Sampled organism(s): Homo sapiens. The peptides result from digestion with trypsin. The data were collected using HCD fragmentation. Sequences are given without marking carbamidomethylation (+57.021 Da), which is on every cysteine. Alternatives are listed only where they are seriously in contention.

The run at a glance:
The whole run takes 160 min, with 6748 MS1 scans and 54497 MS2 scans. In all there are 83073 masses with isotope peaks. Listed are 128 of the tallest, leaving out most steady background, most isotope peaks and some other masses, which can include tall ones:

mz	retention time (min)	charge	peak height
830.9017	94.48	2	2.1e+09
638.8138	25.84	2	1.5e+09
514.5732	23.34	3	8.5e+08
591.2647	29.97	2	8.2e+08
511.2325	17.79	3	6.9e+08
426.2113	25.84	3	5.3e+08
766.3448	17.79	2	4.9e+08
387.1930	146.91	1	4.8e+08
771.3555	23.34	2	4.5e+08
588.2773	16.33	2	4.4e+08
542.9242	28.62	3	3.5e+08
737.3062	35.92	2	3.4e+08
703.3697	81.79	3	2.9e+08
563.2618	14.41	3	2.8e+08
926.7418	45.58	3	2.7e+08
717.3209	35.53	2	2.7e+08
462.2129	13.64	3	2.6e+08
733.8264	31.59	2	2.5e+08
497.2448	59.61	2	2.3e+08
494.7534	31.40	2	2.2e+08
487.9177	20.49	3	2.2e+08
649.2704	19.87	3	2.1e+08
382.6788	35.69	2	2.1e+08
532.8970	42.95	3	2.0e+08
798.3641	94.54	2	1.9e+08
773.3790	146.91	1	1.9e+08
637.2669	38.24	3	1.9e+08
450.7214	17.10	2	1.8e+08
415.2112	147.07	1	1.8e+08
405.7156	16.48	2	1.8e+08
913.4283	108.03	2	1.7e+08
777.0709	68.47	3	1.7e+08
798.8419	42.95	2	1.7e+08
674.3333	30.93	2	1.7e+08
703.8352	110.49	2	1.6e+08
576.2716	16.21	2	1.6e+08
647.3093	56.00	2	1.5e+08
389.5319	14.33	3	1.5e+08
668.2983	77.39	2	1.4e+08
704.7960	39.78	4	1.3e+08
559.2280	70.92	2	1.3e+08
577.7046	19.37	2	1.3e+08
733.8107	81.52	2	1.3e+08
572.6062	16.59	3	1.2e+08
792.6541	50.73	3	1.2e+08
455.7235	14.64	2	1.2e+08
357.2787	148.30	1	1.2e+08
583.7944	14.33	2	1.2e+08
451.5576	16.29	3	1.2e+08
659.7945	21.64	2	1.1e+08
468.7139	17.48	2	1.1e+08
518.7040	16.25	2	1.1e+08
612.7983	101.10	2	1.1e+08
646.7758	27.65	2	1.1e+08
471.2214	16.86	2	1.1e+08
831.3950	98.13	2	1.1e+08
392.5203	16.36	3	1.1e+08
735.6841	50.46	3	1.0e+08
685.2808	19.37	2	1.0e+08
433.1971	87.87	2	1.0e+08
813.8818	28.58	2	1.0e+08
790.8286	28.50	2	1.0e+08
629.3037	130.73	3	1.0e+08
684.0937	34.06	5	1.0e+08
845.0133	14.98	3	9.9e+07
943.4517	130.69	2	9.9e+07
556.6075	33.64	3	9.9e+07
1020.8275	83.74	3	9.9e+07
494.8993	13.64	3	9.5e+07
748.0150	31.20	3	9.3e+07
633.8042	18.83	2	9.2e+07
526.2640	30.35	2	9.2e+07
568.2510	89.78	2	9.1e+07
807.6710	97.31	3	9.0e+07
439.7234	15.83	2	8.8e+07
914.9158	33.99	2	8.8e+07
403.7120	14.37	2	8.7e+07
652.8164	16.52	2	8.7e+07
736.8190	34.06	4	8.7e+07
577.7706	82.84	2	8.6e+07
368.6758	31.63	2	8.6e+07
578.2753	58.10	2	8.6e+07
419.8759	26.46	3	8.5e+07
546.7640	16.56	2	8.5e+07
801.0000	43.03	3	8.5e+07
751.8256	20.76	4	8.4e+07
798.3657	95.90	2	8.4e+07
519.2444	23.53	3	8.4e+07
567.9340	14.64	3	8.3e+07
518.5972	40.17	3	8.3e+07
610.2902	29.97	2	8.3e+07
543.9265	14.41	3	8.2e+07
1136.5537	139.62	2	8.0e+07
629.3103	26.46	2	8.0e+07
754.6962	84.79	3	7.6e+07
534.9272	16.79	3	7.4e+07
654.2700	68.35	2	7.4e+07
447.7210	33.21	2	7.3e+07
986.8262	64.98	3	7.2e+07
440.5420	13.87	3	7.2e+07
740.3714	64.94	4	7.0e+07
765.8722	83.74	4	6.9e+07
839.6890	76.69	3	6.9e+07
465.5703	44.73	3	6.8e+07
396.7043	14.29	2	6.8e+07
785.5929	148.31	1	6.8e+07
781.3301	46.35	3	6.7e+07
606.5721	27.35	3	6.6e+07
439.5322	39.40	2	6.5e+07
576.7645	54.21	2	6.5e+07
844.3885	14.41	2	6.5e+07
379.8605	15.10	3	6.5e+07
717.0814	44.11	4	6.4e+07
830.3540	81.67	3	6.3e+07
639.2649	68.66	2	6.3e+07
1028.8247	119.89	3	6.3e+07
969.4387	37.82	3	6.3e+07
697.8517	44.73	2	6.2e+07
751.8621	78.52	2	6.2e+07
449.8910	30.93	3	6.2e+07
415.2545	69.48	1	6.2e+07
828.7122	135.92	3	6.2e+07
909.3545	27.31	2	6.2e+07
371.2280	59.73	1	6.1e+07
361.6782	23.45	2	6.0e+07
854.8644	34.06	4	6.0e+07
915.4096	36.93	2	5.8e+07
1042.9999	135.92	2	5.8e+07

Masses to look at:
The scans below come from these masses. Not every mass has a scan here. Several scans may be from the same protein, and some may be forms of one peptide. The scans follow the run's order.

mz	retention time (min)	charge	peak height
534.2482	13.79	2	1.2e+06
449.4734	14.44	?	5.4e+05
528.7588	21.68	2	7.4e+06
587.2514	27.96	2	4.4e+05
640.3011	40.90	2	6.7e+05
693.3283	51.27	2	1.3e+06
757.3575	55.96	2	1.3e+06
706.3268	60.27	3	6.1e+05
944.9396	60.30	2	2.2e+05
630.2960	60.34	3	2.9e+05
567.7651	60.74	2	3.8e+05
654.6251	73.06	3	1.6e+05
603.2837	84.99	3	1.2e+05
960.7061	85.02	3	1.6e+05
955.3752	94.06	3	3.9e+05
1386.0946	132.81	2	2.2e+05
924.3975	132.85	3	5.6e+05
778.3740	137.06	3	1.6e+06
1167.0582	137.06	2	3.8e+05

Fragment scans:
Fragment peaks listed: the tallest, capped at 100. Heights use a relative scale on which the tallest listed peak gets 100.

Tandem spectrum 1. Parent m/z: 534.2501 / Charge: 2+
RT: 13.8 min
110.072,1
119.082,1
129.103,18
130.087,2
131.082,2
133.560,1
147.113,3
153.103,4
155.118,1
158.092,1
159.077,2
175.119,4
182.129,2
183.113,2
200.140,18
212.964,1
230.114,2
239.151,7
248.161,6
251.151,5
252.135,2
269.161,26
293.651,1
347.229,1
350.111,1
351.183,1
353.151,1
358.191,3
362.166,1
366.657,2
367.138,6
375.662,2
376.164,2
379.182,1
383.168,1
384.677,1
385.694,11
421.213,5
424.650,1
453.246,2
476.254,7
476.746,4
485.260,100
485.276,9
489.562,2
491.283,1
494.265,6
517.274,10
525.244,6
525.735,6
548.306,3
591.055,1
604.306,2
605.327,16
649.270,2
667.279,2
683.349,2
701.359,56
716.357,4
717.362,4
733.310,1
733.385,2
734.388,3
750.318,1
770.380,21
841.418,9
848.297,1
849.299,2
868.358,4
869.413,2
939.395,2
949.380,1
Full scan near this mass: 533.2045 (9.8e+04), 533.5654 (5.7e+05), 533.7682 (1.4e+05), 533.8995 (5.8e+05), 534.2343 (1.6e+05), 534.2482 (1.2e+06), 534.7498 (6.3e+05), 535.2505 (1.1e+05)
Peptide candidates: {"KAS(ph)PSPSSAR": 0.99}
Source protein: Coiled-coil domain-containing protein 177 (CCDC177, Q9NQR7)
Annotated peaks: {"175.119": "y1", "517.274": "y5", "604.306": "y6", "701.359": "y7", "351.183": "y7(2+)", "868.358": "y8", "939.395": "y9", "200.140": "b2", "367.138": "b3", "158.092": "y1-NH3", "293.651": "y6-H2O(2+)", "683.349": "y7-H2O", "770.380": "y8-H3PO4", "385.694": "y8-H3PO4(2+)", "841.418": "y9-H3PO4", "421.213": "y9-H3PO4(2+)", "182.129": "b2-H2O", "183.113": "b2-NH3", "269.161": "b3-H3PO4", "350.111": "b3-NH3", "453.246": "b5-H3PO4", "485.260": "parent-H3PO4(2+)", "525.244": "parent-H2O(2+)", "525.735": "parent-NH3(2+)", "131.082": "internal-SA-CO", "159.077": "internal-SA"}

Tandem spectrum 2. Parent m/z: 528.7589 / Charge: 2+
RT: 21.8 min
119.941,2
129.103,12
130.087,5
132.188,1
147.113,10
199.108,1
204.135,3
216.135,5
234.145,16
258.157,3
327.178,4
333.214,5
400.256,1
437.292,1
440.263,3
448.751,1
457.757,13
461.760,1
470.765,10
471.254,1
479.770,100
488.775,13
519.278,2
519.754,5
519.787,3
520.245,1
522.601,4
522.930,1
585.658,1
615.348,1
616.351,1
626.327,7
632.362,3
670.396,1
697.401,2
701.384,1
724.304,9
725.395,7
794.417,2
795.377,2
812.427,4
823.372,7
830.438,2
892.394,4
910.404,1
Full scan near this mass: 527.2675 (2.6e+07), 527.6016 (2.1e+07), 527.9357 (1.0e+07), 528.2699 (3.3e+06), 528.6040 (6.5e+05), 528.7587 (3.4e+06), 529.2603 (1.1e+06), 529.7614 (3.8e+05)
Peptide candidates: {"RTS(ph)LGEVSK": 0.98}
Source protein: Neurabin-1 (PPP1R9A, Q9ULJ8)
Annotated peaks: {"147.113": "y1", "234.145": "y2", "333.214": "y3", "519.278": "y5", "632.362": "y6", "258.157": "b2", "724.304": "b6", "823.372": "b7", "910.404": "b8", "129.103": "y1-H2O", "130.087": "y1-NH3", "216.135": "y2-H2O", "701.384": "y7-H3PO4", "327.178": "b3-H3PO4", "440.263": "b4-H3PO4", "626.327": "b6-H3PO4", "725.395": "b7-H3PO4", "812.427": "b8-H3PO4", "892.394": "b8-H2O", "795.377": "a7", "479.770": "parent-H3PO4(2+)", "519.754": "parent-H2O(2+)", "520.245": "parent-NH3(2+)"}

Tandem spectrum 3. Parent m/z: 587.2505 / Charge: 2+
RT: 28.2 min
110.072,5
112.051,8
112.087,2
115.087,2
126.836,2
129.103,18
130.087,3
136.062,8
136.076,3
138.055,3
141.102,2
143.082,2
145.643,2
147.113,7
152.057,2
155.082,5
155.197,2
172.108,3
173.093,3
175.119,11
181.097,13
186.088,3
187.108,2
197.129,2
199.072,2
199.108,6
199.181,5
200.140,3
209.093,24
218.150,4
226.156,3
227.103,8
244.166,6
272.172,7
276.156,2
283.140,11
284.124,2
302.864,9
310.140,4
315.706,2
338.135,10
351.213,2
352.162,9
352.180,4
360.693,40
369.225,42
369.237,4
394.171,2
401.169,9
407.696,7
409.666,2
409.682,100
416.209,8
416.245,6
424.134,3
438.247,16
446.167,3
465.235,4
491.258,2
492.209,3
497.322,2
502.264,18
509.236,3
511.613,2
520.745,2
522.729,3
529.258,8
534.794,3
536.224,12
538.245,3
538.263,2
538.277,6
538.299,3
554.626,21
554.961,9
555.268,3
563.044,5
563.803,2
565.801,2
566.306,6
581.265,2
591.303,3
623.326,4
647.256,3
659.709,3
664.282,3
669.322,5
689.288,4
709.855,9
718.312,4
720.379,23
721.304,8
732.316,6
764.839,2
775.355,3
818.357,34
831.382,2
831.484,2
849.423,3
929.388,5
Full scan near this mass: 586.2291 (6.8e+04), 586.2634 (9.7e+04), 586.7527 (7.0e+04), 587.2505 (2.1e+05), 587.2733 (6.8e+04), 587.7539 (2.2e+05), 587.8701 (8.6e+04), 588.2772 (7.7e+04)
Peptide candidates: {"EPEPGQS(ph)PPR": 0.99}
Source protein: Phospholipid phosphatase-related protein type 4 (PLPPR4, Q7Z2D5)
Annotated peaks: {"175.119": "y1", "272.172": "y2", "369.225": "y3", "536.224": "y4", "664.282": "y5", "721.304": "y6", "818.357": "y7", "409.682": "y7(2+)", "522.729": "y9(2+)", "227.103": "b2", "351.213": "y3-H2O", "438.247": "y4-H3PO4", "566.306": "y5-H3PO4", "647.256": "y5-NH3", "623.326": "y6-H3PO4", "720.379": "y7-H3PO4", "360.693": "y7-H3PO4(2+)", "401.169": "y7-NH3(2+)", "849.423": "y8-H3PO4", "929.388": "y8-H2O", "209.093": "b2-H2O", "338.135": "b3-H2O", "492.209": "b5-H2O", "199.108": "a2", "538.263": "parent-H3PO4(2+)", "155.082": "internal-PG", "186.088": "internal-GQ", "283.140": "internal-PGQ", "284.124": "internal-EPG", "509.236": "internal-PEPGQ", "112.087": "immonium R-NH3"}

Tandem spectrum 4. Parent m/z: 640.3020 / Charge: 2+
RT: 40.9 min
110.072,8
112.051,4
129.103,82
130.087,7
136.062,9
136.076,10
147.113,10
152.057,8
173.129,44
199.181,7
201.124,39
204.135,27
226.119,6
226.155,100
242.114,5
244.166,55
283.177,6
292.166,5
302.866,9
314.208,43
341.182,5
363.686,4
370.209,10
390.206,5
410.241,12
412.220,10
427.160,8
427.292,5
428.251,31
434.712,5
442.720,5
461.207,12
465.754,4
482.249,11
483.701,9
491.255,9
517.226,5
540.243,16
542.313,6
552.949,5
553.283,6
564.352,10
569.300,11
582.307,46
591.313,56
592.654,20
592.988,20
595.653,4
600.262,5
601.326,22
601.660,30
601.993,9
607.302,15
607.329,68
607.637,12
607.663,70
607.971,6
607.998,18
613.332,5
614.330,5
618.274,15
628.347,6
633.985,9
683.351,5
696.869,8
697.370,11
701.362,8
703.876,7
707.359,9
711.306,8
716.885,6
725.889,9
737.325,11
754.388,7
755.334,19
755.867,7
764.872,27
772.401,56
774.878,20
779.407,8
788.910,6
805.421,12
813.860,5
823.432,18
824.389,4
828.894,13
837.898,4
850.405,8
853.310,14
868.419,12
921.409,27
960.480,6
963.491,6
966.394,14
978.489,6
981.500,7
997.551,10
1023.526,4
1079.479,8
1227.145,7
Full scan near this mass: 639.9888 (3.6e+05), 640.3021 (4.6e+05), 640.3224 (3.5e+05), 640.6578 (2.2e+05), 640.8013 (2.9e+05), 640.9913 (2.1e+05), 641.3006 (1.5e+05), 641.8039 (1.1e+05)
Peptide candidates: {"SIIIHTS(ph)EDGK": 0.80, "SIIIHT(ph)SEDGK": 0.20}
Localization is not certain.
Source protein: Cannabinoid receptor 1 (CNR1, P21554)
Annotated peaks (top candidate): {"147.113": "y1", "204.135": "y2", "853.310": "y7", "427.160": "y7(2+)", "966.394": "y8", "483.701": "y8(2+)", "1079.479": "y9", "540.243": "y9(2+)", "201.124": "b2", "314.208": "b3", "427.292": "b4", "564.352": "b5", "129.103": "y1-H2O", "130.087": "y1-NH3", "517.226": "y5-H3PO4", "618.274": "y6-H3PO4", "755.334": "y7-H3PO4", "868.419": "y8-H3PO4", "434.712": "y8-H3PO4(2+)", "981.500": "y9-H3PO4", "491.255": "y9-H3PO4(2+)", "978.489": "b9-H3PO4", "173.129": "a2", "591.313": "parent-H3PO4(2+)", "110.072": "immonium H"}

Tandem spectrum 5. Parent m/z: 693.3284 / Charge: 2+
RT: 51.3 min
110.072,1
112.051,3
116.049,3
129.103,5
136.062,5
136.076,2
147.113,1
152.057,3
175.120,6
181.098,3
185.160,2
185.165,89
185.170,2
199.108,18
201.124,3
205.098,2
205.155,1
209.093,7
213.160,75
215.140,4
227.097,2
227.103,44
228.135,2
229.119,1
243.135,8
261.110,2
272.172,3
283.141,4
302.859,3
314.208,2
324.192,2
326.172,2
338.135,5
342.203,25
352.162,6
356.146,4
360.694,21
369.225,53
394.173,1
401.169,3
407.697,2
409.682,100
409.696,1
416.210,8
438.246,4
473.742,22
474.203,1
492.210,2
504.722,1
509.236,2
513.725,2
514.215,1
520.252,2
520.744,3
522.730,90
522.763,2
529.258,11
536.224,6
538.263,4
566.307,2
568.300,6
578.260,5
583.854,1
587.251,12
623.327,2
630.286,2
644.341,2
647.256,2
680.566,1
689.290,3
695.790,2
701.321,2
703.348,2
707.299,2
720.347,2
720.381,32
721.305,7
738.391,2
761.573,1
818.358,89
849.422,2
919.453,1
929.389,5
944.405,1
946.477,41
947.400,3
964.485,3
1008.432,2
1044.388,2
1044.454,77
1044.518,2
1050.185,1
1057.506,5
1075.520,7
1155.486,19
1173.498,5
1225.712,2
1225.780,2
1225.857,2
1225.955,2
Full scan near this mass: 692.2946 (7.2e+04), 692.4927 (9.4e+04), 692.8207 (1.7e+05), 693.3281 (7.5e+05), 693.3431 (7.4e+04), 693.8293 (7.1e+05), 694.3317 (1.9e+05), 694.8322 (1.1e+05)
Compared with scan 3, this peptide measures about 212.16 Da heavier. The peaks in common include that scan's y1, y2, y3, y4, y6, y7, y7(2+) and y9(2+).
Peptide candidates: {"VIEPEPGQS(ph)PPR": 0.99}
Source protein: Phospholipid phosphatase-related protein type 4 (PLPPR4, Q7Z2D5)
Annotated peaks: {"175.120": "y1", "272.172": "y2", "369.225": "y3", "536.224": "y4", "721.305": "y6", "818.358": "y7", "409.682": "y7(2+)", "947.400": "y8", "474.203": "y8(2+)", "1044.454": "y9", "522.730": "y9(2+)", "1173.498": "y10", "587.251": "y10(2+)", "213.160": "b2", "342.203": "b3", "568.300": "b5", "438.246": "y4-H3PO4", "566.307": "y5-H3PO4", "647.256": "y5-NH3", "623.327": "y6-H3PO4", "720.381": "y7-H3PO4", "360.694": "y7-H3PO4(2+)", "401.169": "y7-NH3(2+)", "849.422": "y8-H3PO4", "929.389": "y8-H2O", "946.477": "y9-H3PO4", "473.742": "y9-H3PO4(2+)", "513.725": "y9-H2O(2+)", "514.215": "y9-NH3(2+)", "1075.520": "y10-H3PO4", "1155.486": "y10-H2O", "538.263": "y10-H3PO4(2+)", "324.192": "b3-H2O", "919.453": "b9-H3PO4", "185.165": "a2", "314.208": "a3", "644.341": "parent-H3PO4(2+)", "199.108": "internal-EP-CO", "209.093": "internal-EP-H2O", "215.140": "internal-IE-CO", "227.103": "internal-EP", "243.135": "internal-IE", "283.141": "internal-PGQ", "338.135": "internal-EPE-H2O", "356.146": "internal-EPE", "509.236": "internal-PEPGQ"}

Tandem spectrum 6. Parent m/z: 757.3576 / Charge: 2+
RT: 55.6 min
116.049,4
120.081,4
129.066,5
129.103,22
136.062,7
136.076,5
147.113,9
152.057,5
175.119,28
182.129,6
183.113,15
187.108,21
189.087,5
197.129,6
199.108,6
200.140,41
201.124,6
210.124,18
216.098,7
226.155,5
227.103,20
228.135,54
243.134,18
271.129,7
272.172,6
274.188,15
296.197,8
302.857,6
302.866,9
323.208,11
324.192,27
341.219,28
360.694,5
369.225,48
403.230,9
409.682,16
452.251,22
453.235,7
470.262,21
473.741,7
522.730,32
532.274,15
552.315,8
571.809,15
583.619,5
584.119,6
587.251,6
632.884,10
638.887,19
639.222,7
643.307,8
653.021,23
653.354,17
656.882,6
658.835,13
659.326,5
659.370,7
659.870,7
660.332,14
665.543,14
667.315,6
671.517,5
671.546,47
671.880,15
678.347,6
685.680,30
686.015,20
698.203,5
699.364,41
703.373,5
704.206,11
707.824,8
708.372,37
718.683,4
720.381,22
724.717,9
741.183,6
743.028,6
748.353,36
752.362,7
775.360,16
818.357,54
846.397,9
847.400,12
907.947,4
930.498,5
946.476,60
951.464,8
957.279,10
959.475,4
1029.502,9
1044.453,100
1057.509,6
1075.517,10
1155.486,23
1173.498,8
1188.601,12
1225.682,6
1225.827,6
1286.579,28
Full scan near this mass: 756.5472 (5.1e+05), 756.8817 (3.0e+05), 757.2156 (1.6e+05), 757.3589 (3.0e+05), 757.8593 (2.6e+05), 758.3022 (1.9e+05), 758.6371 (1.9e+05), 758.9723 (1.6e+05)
Relative to scan 5, the neutral mass is about 128.06 Da heavier. Recurring here: that scan's y2, y3, y7, y7(2+), y9, y9(2+), y10 and y10(2+). Shifted by that mass: that scan's b2 to 341.219 (b3 here), b3 to 470.262 (b4 here).
Peptide candidates: {"QVIEPEPGQS(ph)PPR": 0.99}
Source protein: Phospholipid phosphatase-related protein type 4 (PLPPR4, Q7Z2D5)
Annotated peaks: {"175.119": "y1", "272.172": "y2", "369.225": "y3", "818.357": "y7", "409.682": "y7(2+)", "1044.453": "y9", "522.730": "y9(2+)", "1173.498": "y10", "587.251": "y10(2+)", "1286.579": "y11", "228.135": "b2", "341.219": "b3", "470.262": "b4", "720.381": "y7-H3PO4", "360.694": "y7-H3PO4(2+)", "946.476": "y9-H3PO4", "473.741": "y9-H3PO4(2+)", "1075.517": "y10-H3PO4", "1155.486": "y10-H2O", "1188.601": "y11-H3PO4", "210.124": "b2-H2O", "323.208": "b3-H2O", "324.192": "b3-NH3", "452.251": "b4-H2O", "453.235": "b4-NH3", "678.347": "b6-H2O", "200.140": "a2", "708.372": "parent-H3PO4(2+)", "748.353": "parent-H2O(2+)", "199.108": "internal-EP-CO", "227.103": "internal-EP", "243.134": "internal-IE"}

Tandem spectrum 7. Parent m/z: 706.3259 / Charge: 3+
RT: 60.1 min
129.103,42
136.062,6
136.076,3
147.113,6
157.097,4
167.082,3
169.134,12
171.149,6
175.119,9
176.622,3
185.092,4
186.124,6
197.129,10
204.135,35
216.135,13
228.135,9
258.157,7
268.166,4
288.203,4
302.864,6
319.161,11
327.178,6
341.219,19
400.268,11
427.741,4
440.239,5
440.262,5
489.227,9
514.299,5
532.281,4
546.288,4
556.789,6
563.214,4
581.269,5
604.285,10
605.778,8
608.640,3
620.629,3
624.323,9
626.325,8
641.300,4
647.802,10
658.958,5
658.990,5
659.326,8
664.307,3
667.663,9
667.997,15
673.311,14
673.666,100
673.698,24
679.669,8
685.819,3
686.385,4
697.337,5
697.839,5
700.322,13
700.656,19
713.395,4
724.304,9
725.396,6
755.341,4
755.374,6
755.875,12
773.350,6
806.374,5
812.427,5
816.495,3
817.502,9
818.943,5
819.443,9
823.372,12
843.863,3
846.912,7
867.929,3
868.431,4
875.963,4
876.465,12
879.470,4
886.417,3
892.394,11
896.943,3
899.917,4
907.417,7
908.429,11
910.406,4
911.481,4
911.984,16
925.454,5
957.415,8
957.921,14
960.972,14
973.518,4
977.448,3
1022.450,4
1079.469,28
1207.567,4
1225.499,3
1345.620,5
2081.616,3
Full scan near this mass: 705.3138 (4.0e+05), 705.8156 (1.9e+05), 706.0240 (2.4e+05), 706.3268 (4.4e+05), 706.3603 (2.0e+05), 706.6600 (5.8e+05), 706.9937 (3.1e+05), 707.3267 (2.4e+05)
Relative to scan 2, the neutral mass is about 1060.45 Da heavier. Recurring here: scan 2's b2, b6, b7, b8 and y1.
Peptide candidates: {"RTS(ph)LGEVSKGDTMENLDGK": 0.95}
Source protein: Neurabin-1 (PPP1R9A, Q9ULJ8)
Annotated peaks: {"147.113": "y1", "204.135": "y2", "319.161": "y3", "546.288": "y5", "806.374": "y7", "907.417": "y8", "1022.450": "y9", "1079.469": "y10", "1207.567": "y11", "604.285": "y11(2+)", "647.802": "y12(2+)", "697.337": "y13(2+)", "846.912": "y16(2+)", "258.157": "b2", "724.304": "b6", "823.372": "b7", "910.406": "b8", "605.778": "b11(2+)", "957.415": "b17(2+)", "129.103": "y1-H2O", "186.124": "y2-H2O", "327.178": "b3-H3PO4", "440.262": "b4-H3PO4", "626.325": "b6-H3PO4", "725.396": "b7-H3PO4", "812.427": "b8-H3PO4", "892.394": "b8-H2O", "556.789": "b11-H3PO4(2+)", "908.429": "b17-H3PO4(2+)", "673.666": "parent-H3PO4(3+)", "700.322": "parent-H2O(3+)", "700.656": "parent-NH3(3+)", "216.135": "internal-SK", "228.135": "internal-NL", "697.839": "y13(2+) isotope", "957.921": "b17(2+) isotope"}

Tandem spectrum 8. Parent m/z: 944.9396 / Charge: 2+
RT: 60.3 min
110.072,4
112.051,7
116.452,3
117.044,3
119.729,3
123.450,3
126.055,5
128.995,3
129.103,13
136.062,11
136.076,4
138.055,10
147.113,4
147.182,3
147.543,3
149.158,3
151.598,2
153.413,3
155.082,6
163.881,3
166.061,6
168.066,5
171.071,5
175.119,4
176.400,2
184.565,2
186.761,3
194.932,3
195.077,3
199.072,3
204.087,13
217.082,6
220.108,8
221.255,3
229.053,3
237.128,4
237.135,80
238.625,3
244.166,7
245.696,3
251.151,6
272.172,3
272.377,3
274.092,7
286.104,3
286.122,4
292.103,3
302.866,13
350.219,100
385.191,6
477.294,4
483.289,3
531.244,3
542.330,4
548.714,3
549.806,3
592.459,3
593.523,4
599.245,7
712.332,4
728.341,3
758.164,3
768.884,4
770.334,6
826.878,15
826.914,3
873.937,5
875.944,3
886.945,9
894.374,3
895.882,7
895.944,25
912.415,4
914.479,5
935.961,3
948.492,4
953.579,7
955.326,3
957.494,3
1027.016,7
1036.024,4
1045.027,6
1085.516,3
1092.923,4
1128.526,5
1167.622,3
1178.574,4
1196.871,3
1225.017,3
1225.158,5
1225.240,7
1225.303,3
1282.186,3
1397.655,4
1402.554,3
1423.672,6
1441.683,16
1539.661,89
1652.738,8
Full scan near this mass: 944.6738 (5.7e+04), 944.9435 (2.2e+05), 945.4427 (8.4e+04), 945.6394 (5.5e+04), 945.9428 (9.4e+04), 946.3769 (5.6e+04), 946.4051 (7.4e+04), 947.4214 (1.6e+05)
Peptide candidates: {"VHIPEETQENISTS(ph)PK": 0.40, "VHIPEETQENIS(ph)TSPK": 0.20, "VHIPEETQENIST(ph)SPK": 0.15, "none of these": 0.25}
Localization is not certain.
Source protein: Phospholipid phosphatase-related protein type 4 (PLPPR4, Q7Z2D5), if the peptide is right
Annotated peaks (top candidate): {"147.113": "y1", "244.166": "y2", "599.245": "y5", "712.332": "y6", "1539.661": "y13", "770.334": "y13(2+)", "1652.738": "y14", "826.878": "y14(2+)", "237.135": "b2", "350.219": "b3", "129.103": "y1-H2O", "1441.683": "y13-H3PO4", "895.944": "parent-H3PO4(2+)", "251.151": "internal-HI", "110.072": "immonium H"}

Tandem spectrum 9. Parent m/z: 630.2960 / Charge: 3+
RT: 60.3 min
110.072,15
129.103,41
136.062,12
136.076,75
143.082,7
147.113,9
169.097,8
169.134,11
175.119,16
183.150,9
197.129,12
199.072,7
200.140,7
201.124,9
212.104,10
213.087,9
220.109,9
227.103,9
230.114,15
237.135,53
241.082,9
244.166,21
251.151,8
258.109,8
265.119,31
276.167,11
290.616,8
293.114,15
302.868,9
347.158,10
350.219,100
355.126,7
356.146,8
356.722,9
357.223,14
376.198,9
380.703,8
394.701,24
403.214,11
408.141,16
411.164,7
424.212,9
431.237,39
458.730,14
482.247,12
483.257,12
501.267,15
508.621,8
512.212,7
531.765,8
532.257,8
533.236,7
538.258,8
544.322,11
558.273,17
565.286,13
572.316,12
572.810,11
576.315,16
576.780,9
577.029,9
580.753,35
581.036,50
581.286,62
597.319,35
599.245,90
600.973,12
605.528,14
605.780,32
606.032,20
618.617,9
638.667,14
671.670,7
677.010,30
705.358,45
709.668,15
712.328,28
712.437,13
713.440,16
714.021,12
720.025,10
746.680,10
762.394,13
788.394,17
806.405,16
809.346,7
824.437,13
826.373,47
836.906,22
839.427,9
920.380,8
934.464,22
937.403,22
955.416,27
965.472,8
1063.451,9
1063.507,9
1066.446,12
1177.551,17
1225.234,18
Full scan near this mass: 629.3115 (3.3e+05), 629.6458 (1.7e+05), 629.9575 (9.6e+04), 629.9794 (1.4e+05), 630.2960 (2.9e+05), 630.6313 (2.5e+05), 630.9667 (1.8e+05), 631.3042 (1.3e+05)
Peptide candidates: {"VHIPEETQENISTS(ph)PK": 0.98}
Source protein: Phospholipid phosphatase-related protein type 4 (PLPPR4, Q7Z2D5)
Annotated peaks: {"147.113": "y1", "244.166": "y2", "411.164": "y3", "512.212": "y4", "599.245": "y5", "712.328": "y6", "826.373": "y7", "955.416": "y8", "237.135": "b2", "350.219": "b3", "576.315": "b5", "705.358": "b6", "806.405": "b7", "934.464": "b8", "1063.507": "b9", "532.257": "b9(2+)", "1177.551": "b10", "129.103": "y1-H2O", "501.267": "y5-H3PO4", "809.346": "y7-NH3", "937.403": "y8-H2O", "1066.446": "y9-NH3", "533.236": "y9-H2O(2+)", "788.394": "b7-H2O", "394.701": "b7-H2O(2+)", "458.730": "b8-H2O(2+)", "356.146": "internal-PEE", "110.072": "immonium H"}

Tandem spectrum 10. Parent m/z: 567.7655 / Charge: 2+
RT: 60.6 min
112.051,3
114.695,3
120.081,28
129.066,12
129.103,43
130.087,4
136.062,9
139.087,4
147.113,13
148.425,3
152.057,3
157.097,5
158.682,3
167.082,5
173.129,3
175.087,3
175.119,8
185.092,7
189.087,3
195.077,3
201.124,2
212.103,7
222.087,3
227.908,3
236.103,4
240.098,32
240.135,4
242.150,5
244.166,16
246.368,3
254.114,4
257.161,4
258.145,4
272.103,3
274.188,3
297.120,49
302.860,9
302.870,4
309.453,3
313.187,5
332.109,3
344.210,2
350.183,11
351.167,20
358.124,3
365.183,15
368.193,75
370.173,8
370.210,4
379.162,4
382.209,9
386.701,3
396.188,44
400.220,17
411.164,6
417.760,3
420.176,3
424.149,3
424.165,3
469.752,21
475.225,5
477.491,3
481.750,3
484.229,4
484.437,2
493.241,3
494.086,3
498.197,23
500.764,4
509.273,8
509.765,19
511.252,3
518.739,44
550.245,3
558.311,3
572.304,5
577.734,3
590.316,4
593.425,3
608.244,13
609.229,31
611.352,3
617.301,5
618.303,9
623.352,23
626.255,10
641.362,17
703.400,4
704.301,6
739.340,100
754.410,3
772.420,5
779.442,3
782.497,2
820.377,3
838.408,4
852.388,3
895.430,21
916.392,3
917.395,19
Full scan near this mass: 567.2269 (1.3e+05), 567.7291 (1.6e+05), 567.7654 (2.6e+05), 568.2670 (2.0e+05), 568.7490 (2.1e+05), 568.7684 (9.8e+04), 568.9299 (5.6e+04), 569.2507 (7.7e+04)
Peptide candidates: {"(pyro)-QQGVLQSS(ph)PK": 0.99}
Source protein: Phospholipid phosphatase-related protein type 4 (PLPPR4, Q7Z2D5)
Annotated peaks: {"147.113": "y1", "244.166": "y2", "411.164": "y3", "498.197": "y4", "626.255": "y5", "739.340": "y6", "370.173": "y6(2+)", "838.408": "y7", "895.430": "y8", "240.098": "b2", "297.120": "b3", "396.188": "b4", "509.273": "b5", "129.103": "y1-H2O", "130.087": "y1-NH3", "313.187": "y3-H3PO4", "400.220": "y4-H3PO4", "608.244": "y5-H2O", "609.229": "y5-NH3", "641.362": "y6-H3PO4", "222.087": "b2-H2O", "379.162": "b4-NH3", "212.103": "a2", "368.193": "a4", "157.097": "internal-GV", "242.150": "internal-LQ"}

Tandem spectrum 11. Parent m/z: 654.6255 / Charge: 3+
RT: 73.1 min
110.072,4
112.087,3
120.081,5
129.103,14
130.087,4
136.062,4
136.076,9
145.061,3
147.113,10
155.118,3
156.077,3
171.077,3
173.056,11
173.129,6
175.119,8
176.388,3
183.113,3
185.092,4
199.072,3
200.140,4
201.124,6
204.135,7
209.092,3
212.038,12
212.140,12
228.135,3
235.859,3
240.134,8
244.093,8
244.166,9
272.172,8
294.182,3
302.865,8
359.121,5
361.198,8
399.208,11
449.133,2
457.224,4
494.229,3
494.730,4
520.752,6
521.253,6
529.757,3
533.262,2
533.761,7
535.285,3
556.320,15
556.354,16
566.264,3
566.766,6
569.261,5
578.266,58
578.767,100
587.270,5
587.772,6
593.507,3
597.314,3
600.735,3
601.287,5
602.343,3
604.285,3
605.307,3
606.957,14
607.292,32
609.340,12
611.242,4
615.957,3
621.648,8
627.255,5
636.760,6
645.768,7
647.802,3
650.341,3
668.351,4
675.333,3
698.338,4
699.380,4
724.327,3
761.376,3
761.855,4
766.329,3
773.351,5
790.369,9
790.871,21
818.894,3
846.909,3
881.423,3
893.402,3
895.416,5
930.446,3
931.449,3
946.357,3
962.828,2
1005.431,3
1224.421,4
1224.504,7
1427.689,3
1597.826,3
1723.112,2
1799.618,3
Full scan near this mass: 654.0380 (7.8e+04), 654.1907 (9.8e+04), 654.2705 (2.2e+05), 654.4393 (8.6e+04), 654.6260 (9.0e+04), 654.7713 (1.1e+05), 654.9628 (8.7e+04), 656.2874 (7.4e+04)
Peptide candidates: {"TS(ph)LGEVSKGDTMENLDGK isolated at M+1": 0.85, "T(ph)SLGEVSKGDTMENLDGK isolated at M+1": 0.05}
Localization is not certain.
Source protein: Neurabin-1 (PPP1R9A, Q9ULJ8)
Annotated peaks (top candidate): {"147.113": "y1", "204.135": "y2", "675.333": "y6", "604.285": "y11(2+)", "647.802": "y12(2+)", "761.855": "y14(2+)", "790.369": "y15(2+)", "846.909": "y16(2+)", "129.103": "y1-H2O", "130.087": "y1-NH3", "1005.431": "y9-NH3", "881.423": "y17-H3PO4(2+)", "171.077": "b2-H3PO4", "790.871": "y15(2+) isotope"}

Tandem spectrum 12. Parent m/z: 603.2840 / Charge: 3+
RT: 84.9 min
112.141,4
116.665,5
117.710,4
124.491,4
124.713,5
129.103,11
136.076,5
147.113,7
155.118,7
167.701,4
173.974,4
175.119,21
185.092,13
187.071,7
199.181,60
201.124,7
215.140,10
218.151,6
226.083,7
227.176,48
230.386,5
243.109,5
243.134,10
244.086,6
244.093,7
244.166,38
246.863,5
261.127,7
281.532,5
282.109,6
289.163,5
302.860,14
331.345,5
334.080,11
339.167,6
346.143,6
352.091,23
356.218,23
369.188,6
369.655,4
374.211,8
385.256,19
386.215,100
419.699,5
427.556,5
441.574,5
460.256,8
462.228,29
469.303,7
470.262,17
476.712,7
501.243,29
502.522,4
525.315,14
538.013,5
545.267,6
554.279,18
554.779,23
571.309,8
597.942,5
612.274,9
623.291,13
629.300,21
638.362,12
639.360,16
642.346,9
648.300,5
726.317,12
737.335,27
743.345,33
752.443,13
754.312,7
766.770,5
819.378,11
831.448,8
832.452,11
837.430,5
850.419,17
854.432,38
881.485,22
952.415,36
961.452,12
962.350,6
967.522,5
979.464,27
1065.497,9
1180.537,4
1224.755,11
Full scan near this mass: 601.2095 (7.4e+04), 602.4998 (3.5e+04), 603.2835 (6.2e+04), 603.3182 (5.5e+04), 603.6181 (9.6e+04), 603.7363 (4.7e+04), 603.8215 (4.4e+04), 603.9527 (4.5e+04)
Peptide candidates: {"DALRS(ph)LTDLNQDPNR": 0.95}
Source protein: Phospholipid phosphatase-related protein type 4 (PLPPR4, Q7Z2D5)
Annotated peaks: {"175.119": "y1", "289.163": "y2", "386.215": "y3", "501.243": "y4", "629.300": "y5", "743.345": "y6", "187.071": "b2", "952.415": "b8", "476.712": "b8(2+)", "1065.497": "b9", "369.188": "y3-NH3", "612.274": "y5-NH3", "726.317": "y6-NH3", "638.362": "b6-H3PO4", "819.378": "b7-H2O", "854.432": "b8-H3PO4", "967.522": "b9-H3PO4"}

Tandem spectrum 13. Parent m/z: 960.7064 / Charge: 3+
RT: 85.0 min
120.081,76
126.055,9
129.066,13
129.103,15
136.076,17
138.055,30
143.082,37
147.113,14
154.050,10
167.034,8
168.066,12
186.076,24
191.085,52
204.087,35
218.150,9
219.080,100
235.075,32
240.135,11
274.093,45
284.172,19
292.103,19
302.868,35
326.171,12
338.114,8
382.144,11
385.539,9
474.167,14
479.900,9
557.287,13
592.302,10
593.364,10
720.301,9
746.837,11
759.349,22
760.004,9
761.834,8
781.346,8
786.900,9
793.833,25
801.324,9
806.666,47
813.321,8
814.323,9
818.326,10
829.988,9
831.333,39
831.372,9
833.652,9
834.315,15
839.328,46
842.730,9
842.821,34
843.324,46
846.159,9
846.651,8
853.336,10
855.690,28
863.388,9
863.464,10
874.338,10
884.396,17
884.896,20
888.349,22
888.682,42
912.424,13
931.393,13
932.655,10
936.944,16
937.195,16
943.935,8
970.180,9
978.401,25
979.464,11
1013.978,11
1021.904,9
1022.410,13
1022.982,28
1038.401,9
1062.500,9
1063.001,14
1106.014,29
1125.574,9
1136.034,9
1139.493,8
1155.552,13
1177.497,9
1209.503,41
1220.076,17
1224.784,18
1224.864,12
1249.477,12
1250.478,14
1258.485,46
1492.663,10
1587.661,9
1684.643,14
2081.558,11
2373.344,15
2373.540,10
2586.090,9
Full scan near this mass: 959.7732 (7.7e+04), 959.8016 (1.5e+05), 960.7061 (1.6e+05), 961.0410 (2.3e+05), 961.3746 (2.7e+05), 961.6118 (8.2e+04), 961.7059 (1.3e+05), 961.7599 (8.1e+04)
Peptide candidates: {"SMFPSCEGTAQPLDNS(ph)M(ox)GDSDCLHK": 0.90}
Source protein: Cannabinoid receptor 1 (CNR1, P21554)
Annotated peaks: {"147.113": "y1", "284.172": "y2", "557.287": "y4", "759.349": "y6", "931.393": "y8", "1684.643": "y14", "842.821": "y14(2+)", "219.080": "b2", "129.103": "y1-H2O", "793.833": "y14-H3PO4(2+)", "834.315": "y14-NH3(2+)", "1249.477": "y22-NH3(2+)", "191.085": "a2", "326.171": "internal-PLD", "474.167": "internal-PSCE", "120.081": "immonium F", "843.324": "y14(2+) isotope"}

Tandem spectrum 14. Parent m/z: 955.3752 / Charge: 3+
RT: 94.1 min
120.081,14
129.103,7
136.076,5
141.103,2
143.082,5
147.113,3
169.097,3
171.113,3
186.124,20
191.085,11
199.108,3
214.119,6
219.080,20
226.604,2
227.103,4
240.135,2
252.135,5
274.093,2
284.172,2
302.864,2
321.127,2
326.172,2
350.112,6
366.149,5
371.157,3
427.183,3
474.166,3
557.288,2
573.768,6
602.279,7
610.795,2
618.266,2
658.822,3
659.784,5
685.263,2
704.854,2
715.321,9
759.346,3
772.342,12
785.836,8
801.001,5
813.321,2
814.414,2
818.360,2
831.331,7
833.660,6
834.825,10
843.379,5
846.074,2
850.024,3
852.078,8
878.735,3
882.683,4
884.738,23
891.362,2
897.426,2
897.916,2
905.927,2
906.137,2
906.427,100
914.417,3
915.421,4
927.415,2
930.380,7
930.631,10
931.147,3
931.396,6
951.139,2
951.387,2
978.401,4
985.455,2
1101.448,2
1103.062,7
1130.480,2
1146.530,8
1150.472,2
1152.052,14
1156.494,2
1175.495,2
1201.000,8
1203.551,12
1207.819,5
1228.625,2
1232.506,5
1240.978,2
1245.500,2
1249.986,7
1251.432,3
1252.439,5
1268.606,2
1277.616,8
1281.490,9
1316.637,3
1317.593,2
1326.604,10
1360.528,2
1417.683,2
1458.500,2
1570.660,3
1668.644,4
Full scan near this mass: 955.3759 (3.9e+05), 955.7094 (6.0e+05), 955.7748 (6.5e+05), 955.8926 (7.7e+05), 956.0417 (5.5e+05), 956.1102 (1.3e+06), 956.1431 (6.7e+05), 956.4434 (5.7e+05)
Against scan 13, the neutral mass is about 15.99 Da lighter. Shared peaks include scan 13's b2, y1, y2, y4, y6 and y8. Shifted by that mass, divided by the ion's charge: that scan's y14 to 1668.644, y14(2+) to 834.825.
Peptide candidates: {"SMFPSCEGTAQPLDNS(ph)MGDSDCLHK": 0.90}
Source protein: Cannabinoid receptor 1 (CNR1, P21554)
Annotated peaks: {"147.113": "y1", "284.172": "y2", "557.288": "y4", "759.346": "y6", "931.396": "y8", "1458.500": "y12", "1668.644": "y14", "834.825": "y14(2+)", "1249.986": "y22(2+)", "833.660": "y22(3+)", "882.683": "y23(3+)", "219.080": "b2", "366.149": "b3", "129.103": "y1-H2O", "1245.500": "y11-H3PO4", "1360.528": "y12-H3PO4", "1570.660": "y14-H3PO4", "785.836": "y14-H3PO4(2+)", "1201.000": "y22-H3PO4(2+)", "1240.978": "y22-H2O(2+)", "191.085": "a2", "120.081": "immonium F"}

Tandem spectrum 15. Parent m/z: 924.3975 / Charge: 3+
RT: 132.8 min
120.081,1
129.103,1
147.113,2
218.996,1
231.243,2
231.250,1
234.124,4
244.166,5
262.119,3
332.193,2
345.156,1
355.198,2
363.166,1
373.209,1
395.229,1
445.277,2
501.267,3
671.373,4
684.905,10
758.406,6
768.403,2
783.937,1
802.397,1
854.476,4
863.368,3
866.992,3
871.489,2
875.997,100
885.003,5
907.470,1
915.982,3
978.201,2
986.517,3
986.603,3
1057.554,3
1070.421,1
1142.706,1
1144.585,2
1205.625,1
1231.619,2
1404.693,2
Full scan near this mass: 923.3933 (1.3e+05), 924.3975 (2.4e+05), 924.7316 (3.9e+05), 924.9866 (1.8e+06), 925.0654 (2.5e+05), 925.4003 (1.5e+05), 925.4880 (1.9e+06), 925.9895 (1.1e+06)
Peptide candidates: {"NFTFNDDFS(ph)PSSTSSADLSGLGAEPK": 0.95}
Source protein: Neurabin-1 (PPP1R9A, Q9ULJ8)
Annotated peaks: {"147.113": "y1", "244.166": "y2", "373.209": "y3", "501.267": "y5", "671.373": "y7", "758.406": "y8", "871.489": "y9", "986.517": "y10", "1057.554": "y11", "1144.585": "y12", "1231.619": "y13", "802.397": "y17(2+)", "262.119": "b2", "363.166": "b3", "129.103": "y1-H2O", "355.198": "y3-H2O", "345.156": "b3-H2O", "1070.421": "b9-H3PO4", "234.124": "a2", "120.081": "immonium F"}

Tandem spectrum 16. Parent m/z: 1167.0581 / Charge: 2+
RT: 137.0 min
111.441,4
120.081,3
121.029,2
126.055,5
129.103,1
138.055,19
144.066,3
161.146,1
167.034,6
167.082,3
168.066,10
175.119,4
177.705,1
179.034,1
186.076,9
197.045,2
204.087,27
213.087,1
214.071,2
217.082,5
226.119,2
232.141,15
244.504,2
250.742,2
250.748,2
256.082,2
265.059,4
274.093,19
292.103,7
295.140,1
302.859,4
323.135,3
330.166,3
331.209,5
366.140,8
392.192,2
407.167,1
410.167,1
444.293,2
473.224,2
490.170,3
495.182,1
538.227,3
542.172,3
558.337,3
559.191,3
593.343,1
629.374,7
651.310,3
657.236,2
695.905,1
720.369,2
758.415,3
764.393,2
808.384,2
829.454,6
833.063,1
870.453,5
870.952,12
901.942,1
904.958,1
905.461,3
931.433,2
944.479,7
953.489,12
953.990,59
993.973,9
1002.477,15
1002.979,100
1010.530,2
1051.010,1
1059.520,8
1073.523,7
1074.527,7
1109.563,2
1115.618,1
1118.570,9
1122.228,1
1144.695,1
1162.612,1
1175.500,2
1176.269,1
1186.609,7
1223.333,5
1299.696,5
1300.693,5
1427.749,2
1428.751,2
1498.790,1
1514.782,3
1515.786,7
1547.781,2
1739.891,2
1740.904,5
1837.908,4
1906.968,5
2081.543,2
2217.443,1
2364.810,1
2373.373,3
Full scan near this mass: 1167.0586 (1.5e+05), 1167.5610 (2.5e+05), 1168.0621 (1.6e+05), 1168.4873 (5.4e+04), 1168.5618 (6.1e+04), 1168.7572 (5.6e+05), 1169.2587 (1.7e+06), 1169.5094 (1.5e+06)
Peptide candidates: {"SEIPS(ph)PQSQLLEDAEANLVGR": 0.99}
Source protein: Neurabin-1 (PPP1R9A, Q9ULJ8)
Annotated peaks: {"175.119": "y1", "232.141": "y2", "331.209": "y3", "444.293": "y4", "558.337": "y5", "629.374": "y6", "758.415": "y7", "829.454": "y8", "944.479": "y9", "1073.523": "y10", "1186.609": "y11", "1299.696": "y12", "1427.749": "y13", "1514.782": "y14", "1739.891": "y16", "870.453": "y16(2+)", "1002.477": "y18(2+)", "217.082": "b2", "330.166": "b3", "904.958": "y17-H3PO4(2+)", "953.489": "y18-H3PO4(2+)", "993.973": "y18-NH3(2+)", "808.384": "b8-H3PO4", "1162.612": "b11-H3PO4", "490.170": "internal-PS(ph)PQ", "1074.527": "y10 isotope", "1300.693": "y12 isotope", "1428.751": "y13 isotope"}

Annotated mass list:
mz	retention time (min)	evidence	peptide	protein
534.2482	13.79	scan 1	KAS(ph)PSPSSAR	CCDC177
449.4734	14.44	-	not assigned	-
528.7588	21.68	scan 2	RTS(ph)LGEVSK	PPP1R9A
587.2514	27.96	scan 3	EPEPGQS(ph)PPR	PLPPR4
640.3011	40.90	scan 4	SIIIHTS(ph)EDGK (site uncertain)	CNR1
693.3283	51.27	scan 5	VIEPEPGQS(ph)PPR	PLPPR4
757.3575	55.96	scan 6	QVIEPEPGQS(ph)PPR	PLPPR4
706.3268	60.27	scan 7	RTS(ph)LGEVSKGDTMENLDGK	PPP1R9A
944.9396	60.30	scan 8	VHIPEETQENISTS(ph)PK (only a guess)	PLPPR4, if the peptide is right
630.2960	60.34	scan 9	VHIPEETQENISTS(ph)PK	PLPPR4
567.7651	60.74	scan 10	(pyro)-QQGVLQSS(ph)PK	PLPPR4
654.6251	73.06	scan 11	TS(ph)LGEVSKGDTMENLDGK isolated at M+1 (site uncertain)	PPP1R9A
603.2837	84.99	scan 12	DALRS(ph)LTDLNQDPNR	PLPPR4
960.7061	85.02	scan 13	SMFPSCEGTAQPLDNS(ph)M(ox)GDSDCLHK	CNR1
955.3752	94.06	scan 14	SMFPSCEGTAQPLDNS(ph)MGDSDCLHK	CNR1
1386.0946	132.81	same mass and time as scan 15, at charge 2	NFTFNDDFS(ph)PSSTSSADLSGLGAEPK	PPP1R9A
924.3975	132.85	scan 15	NFTFNDDFS(ph)PSSTSSADLSGLGAEPK	PPP1R9A
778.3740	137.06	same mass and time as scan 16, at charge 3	SEIPS(ph)PQSQLLEDAEANLVGR	PPP1R9A
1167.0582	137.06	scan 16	SEIPS(ph)PQSQLLEDAEANLVGR	PPP1R9A

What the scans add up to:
- Scans 2, 7, 11, 15 and 16: 5 peptides of Neurabin-1 (PPP1R9A, Q9ULJ8). These scans cover residues 334-354, 838-856 and 920-945 of its 1098 residues.
- Scans 3, 5, 6, 9, 10 and 12: 6 peptides of Phospholipid phosphatase-related protein type 4 (PLPPR4, Q7Z2D5). These scans cover residues 342-356, 463-475, 534-549 and 585-594 of its 763 residues. Scan 8 may belong here too.
- Scans 4, 13 and 14: 2 peptides of Cannabinoid receptor 1 (CNR1, P21554). These scans cover residues 316-326 and 410-434 of its 472 residues.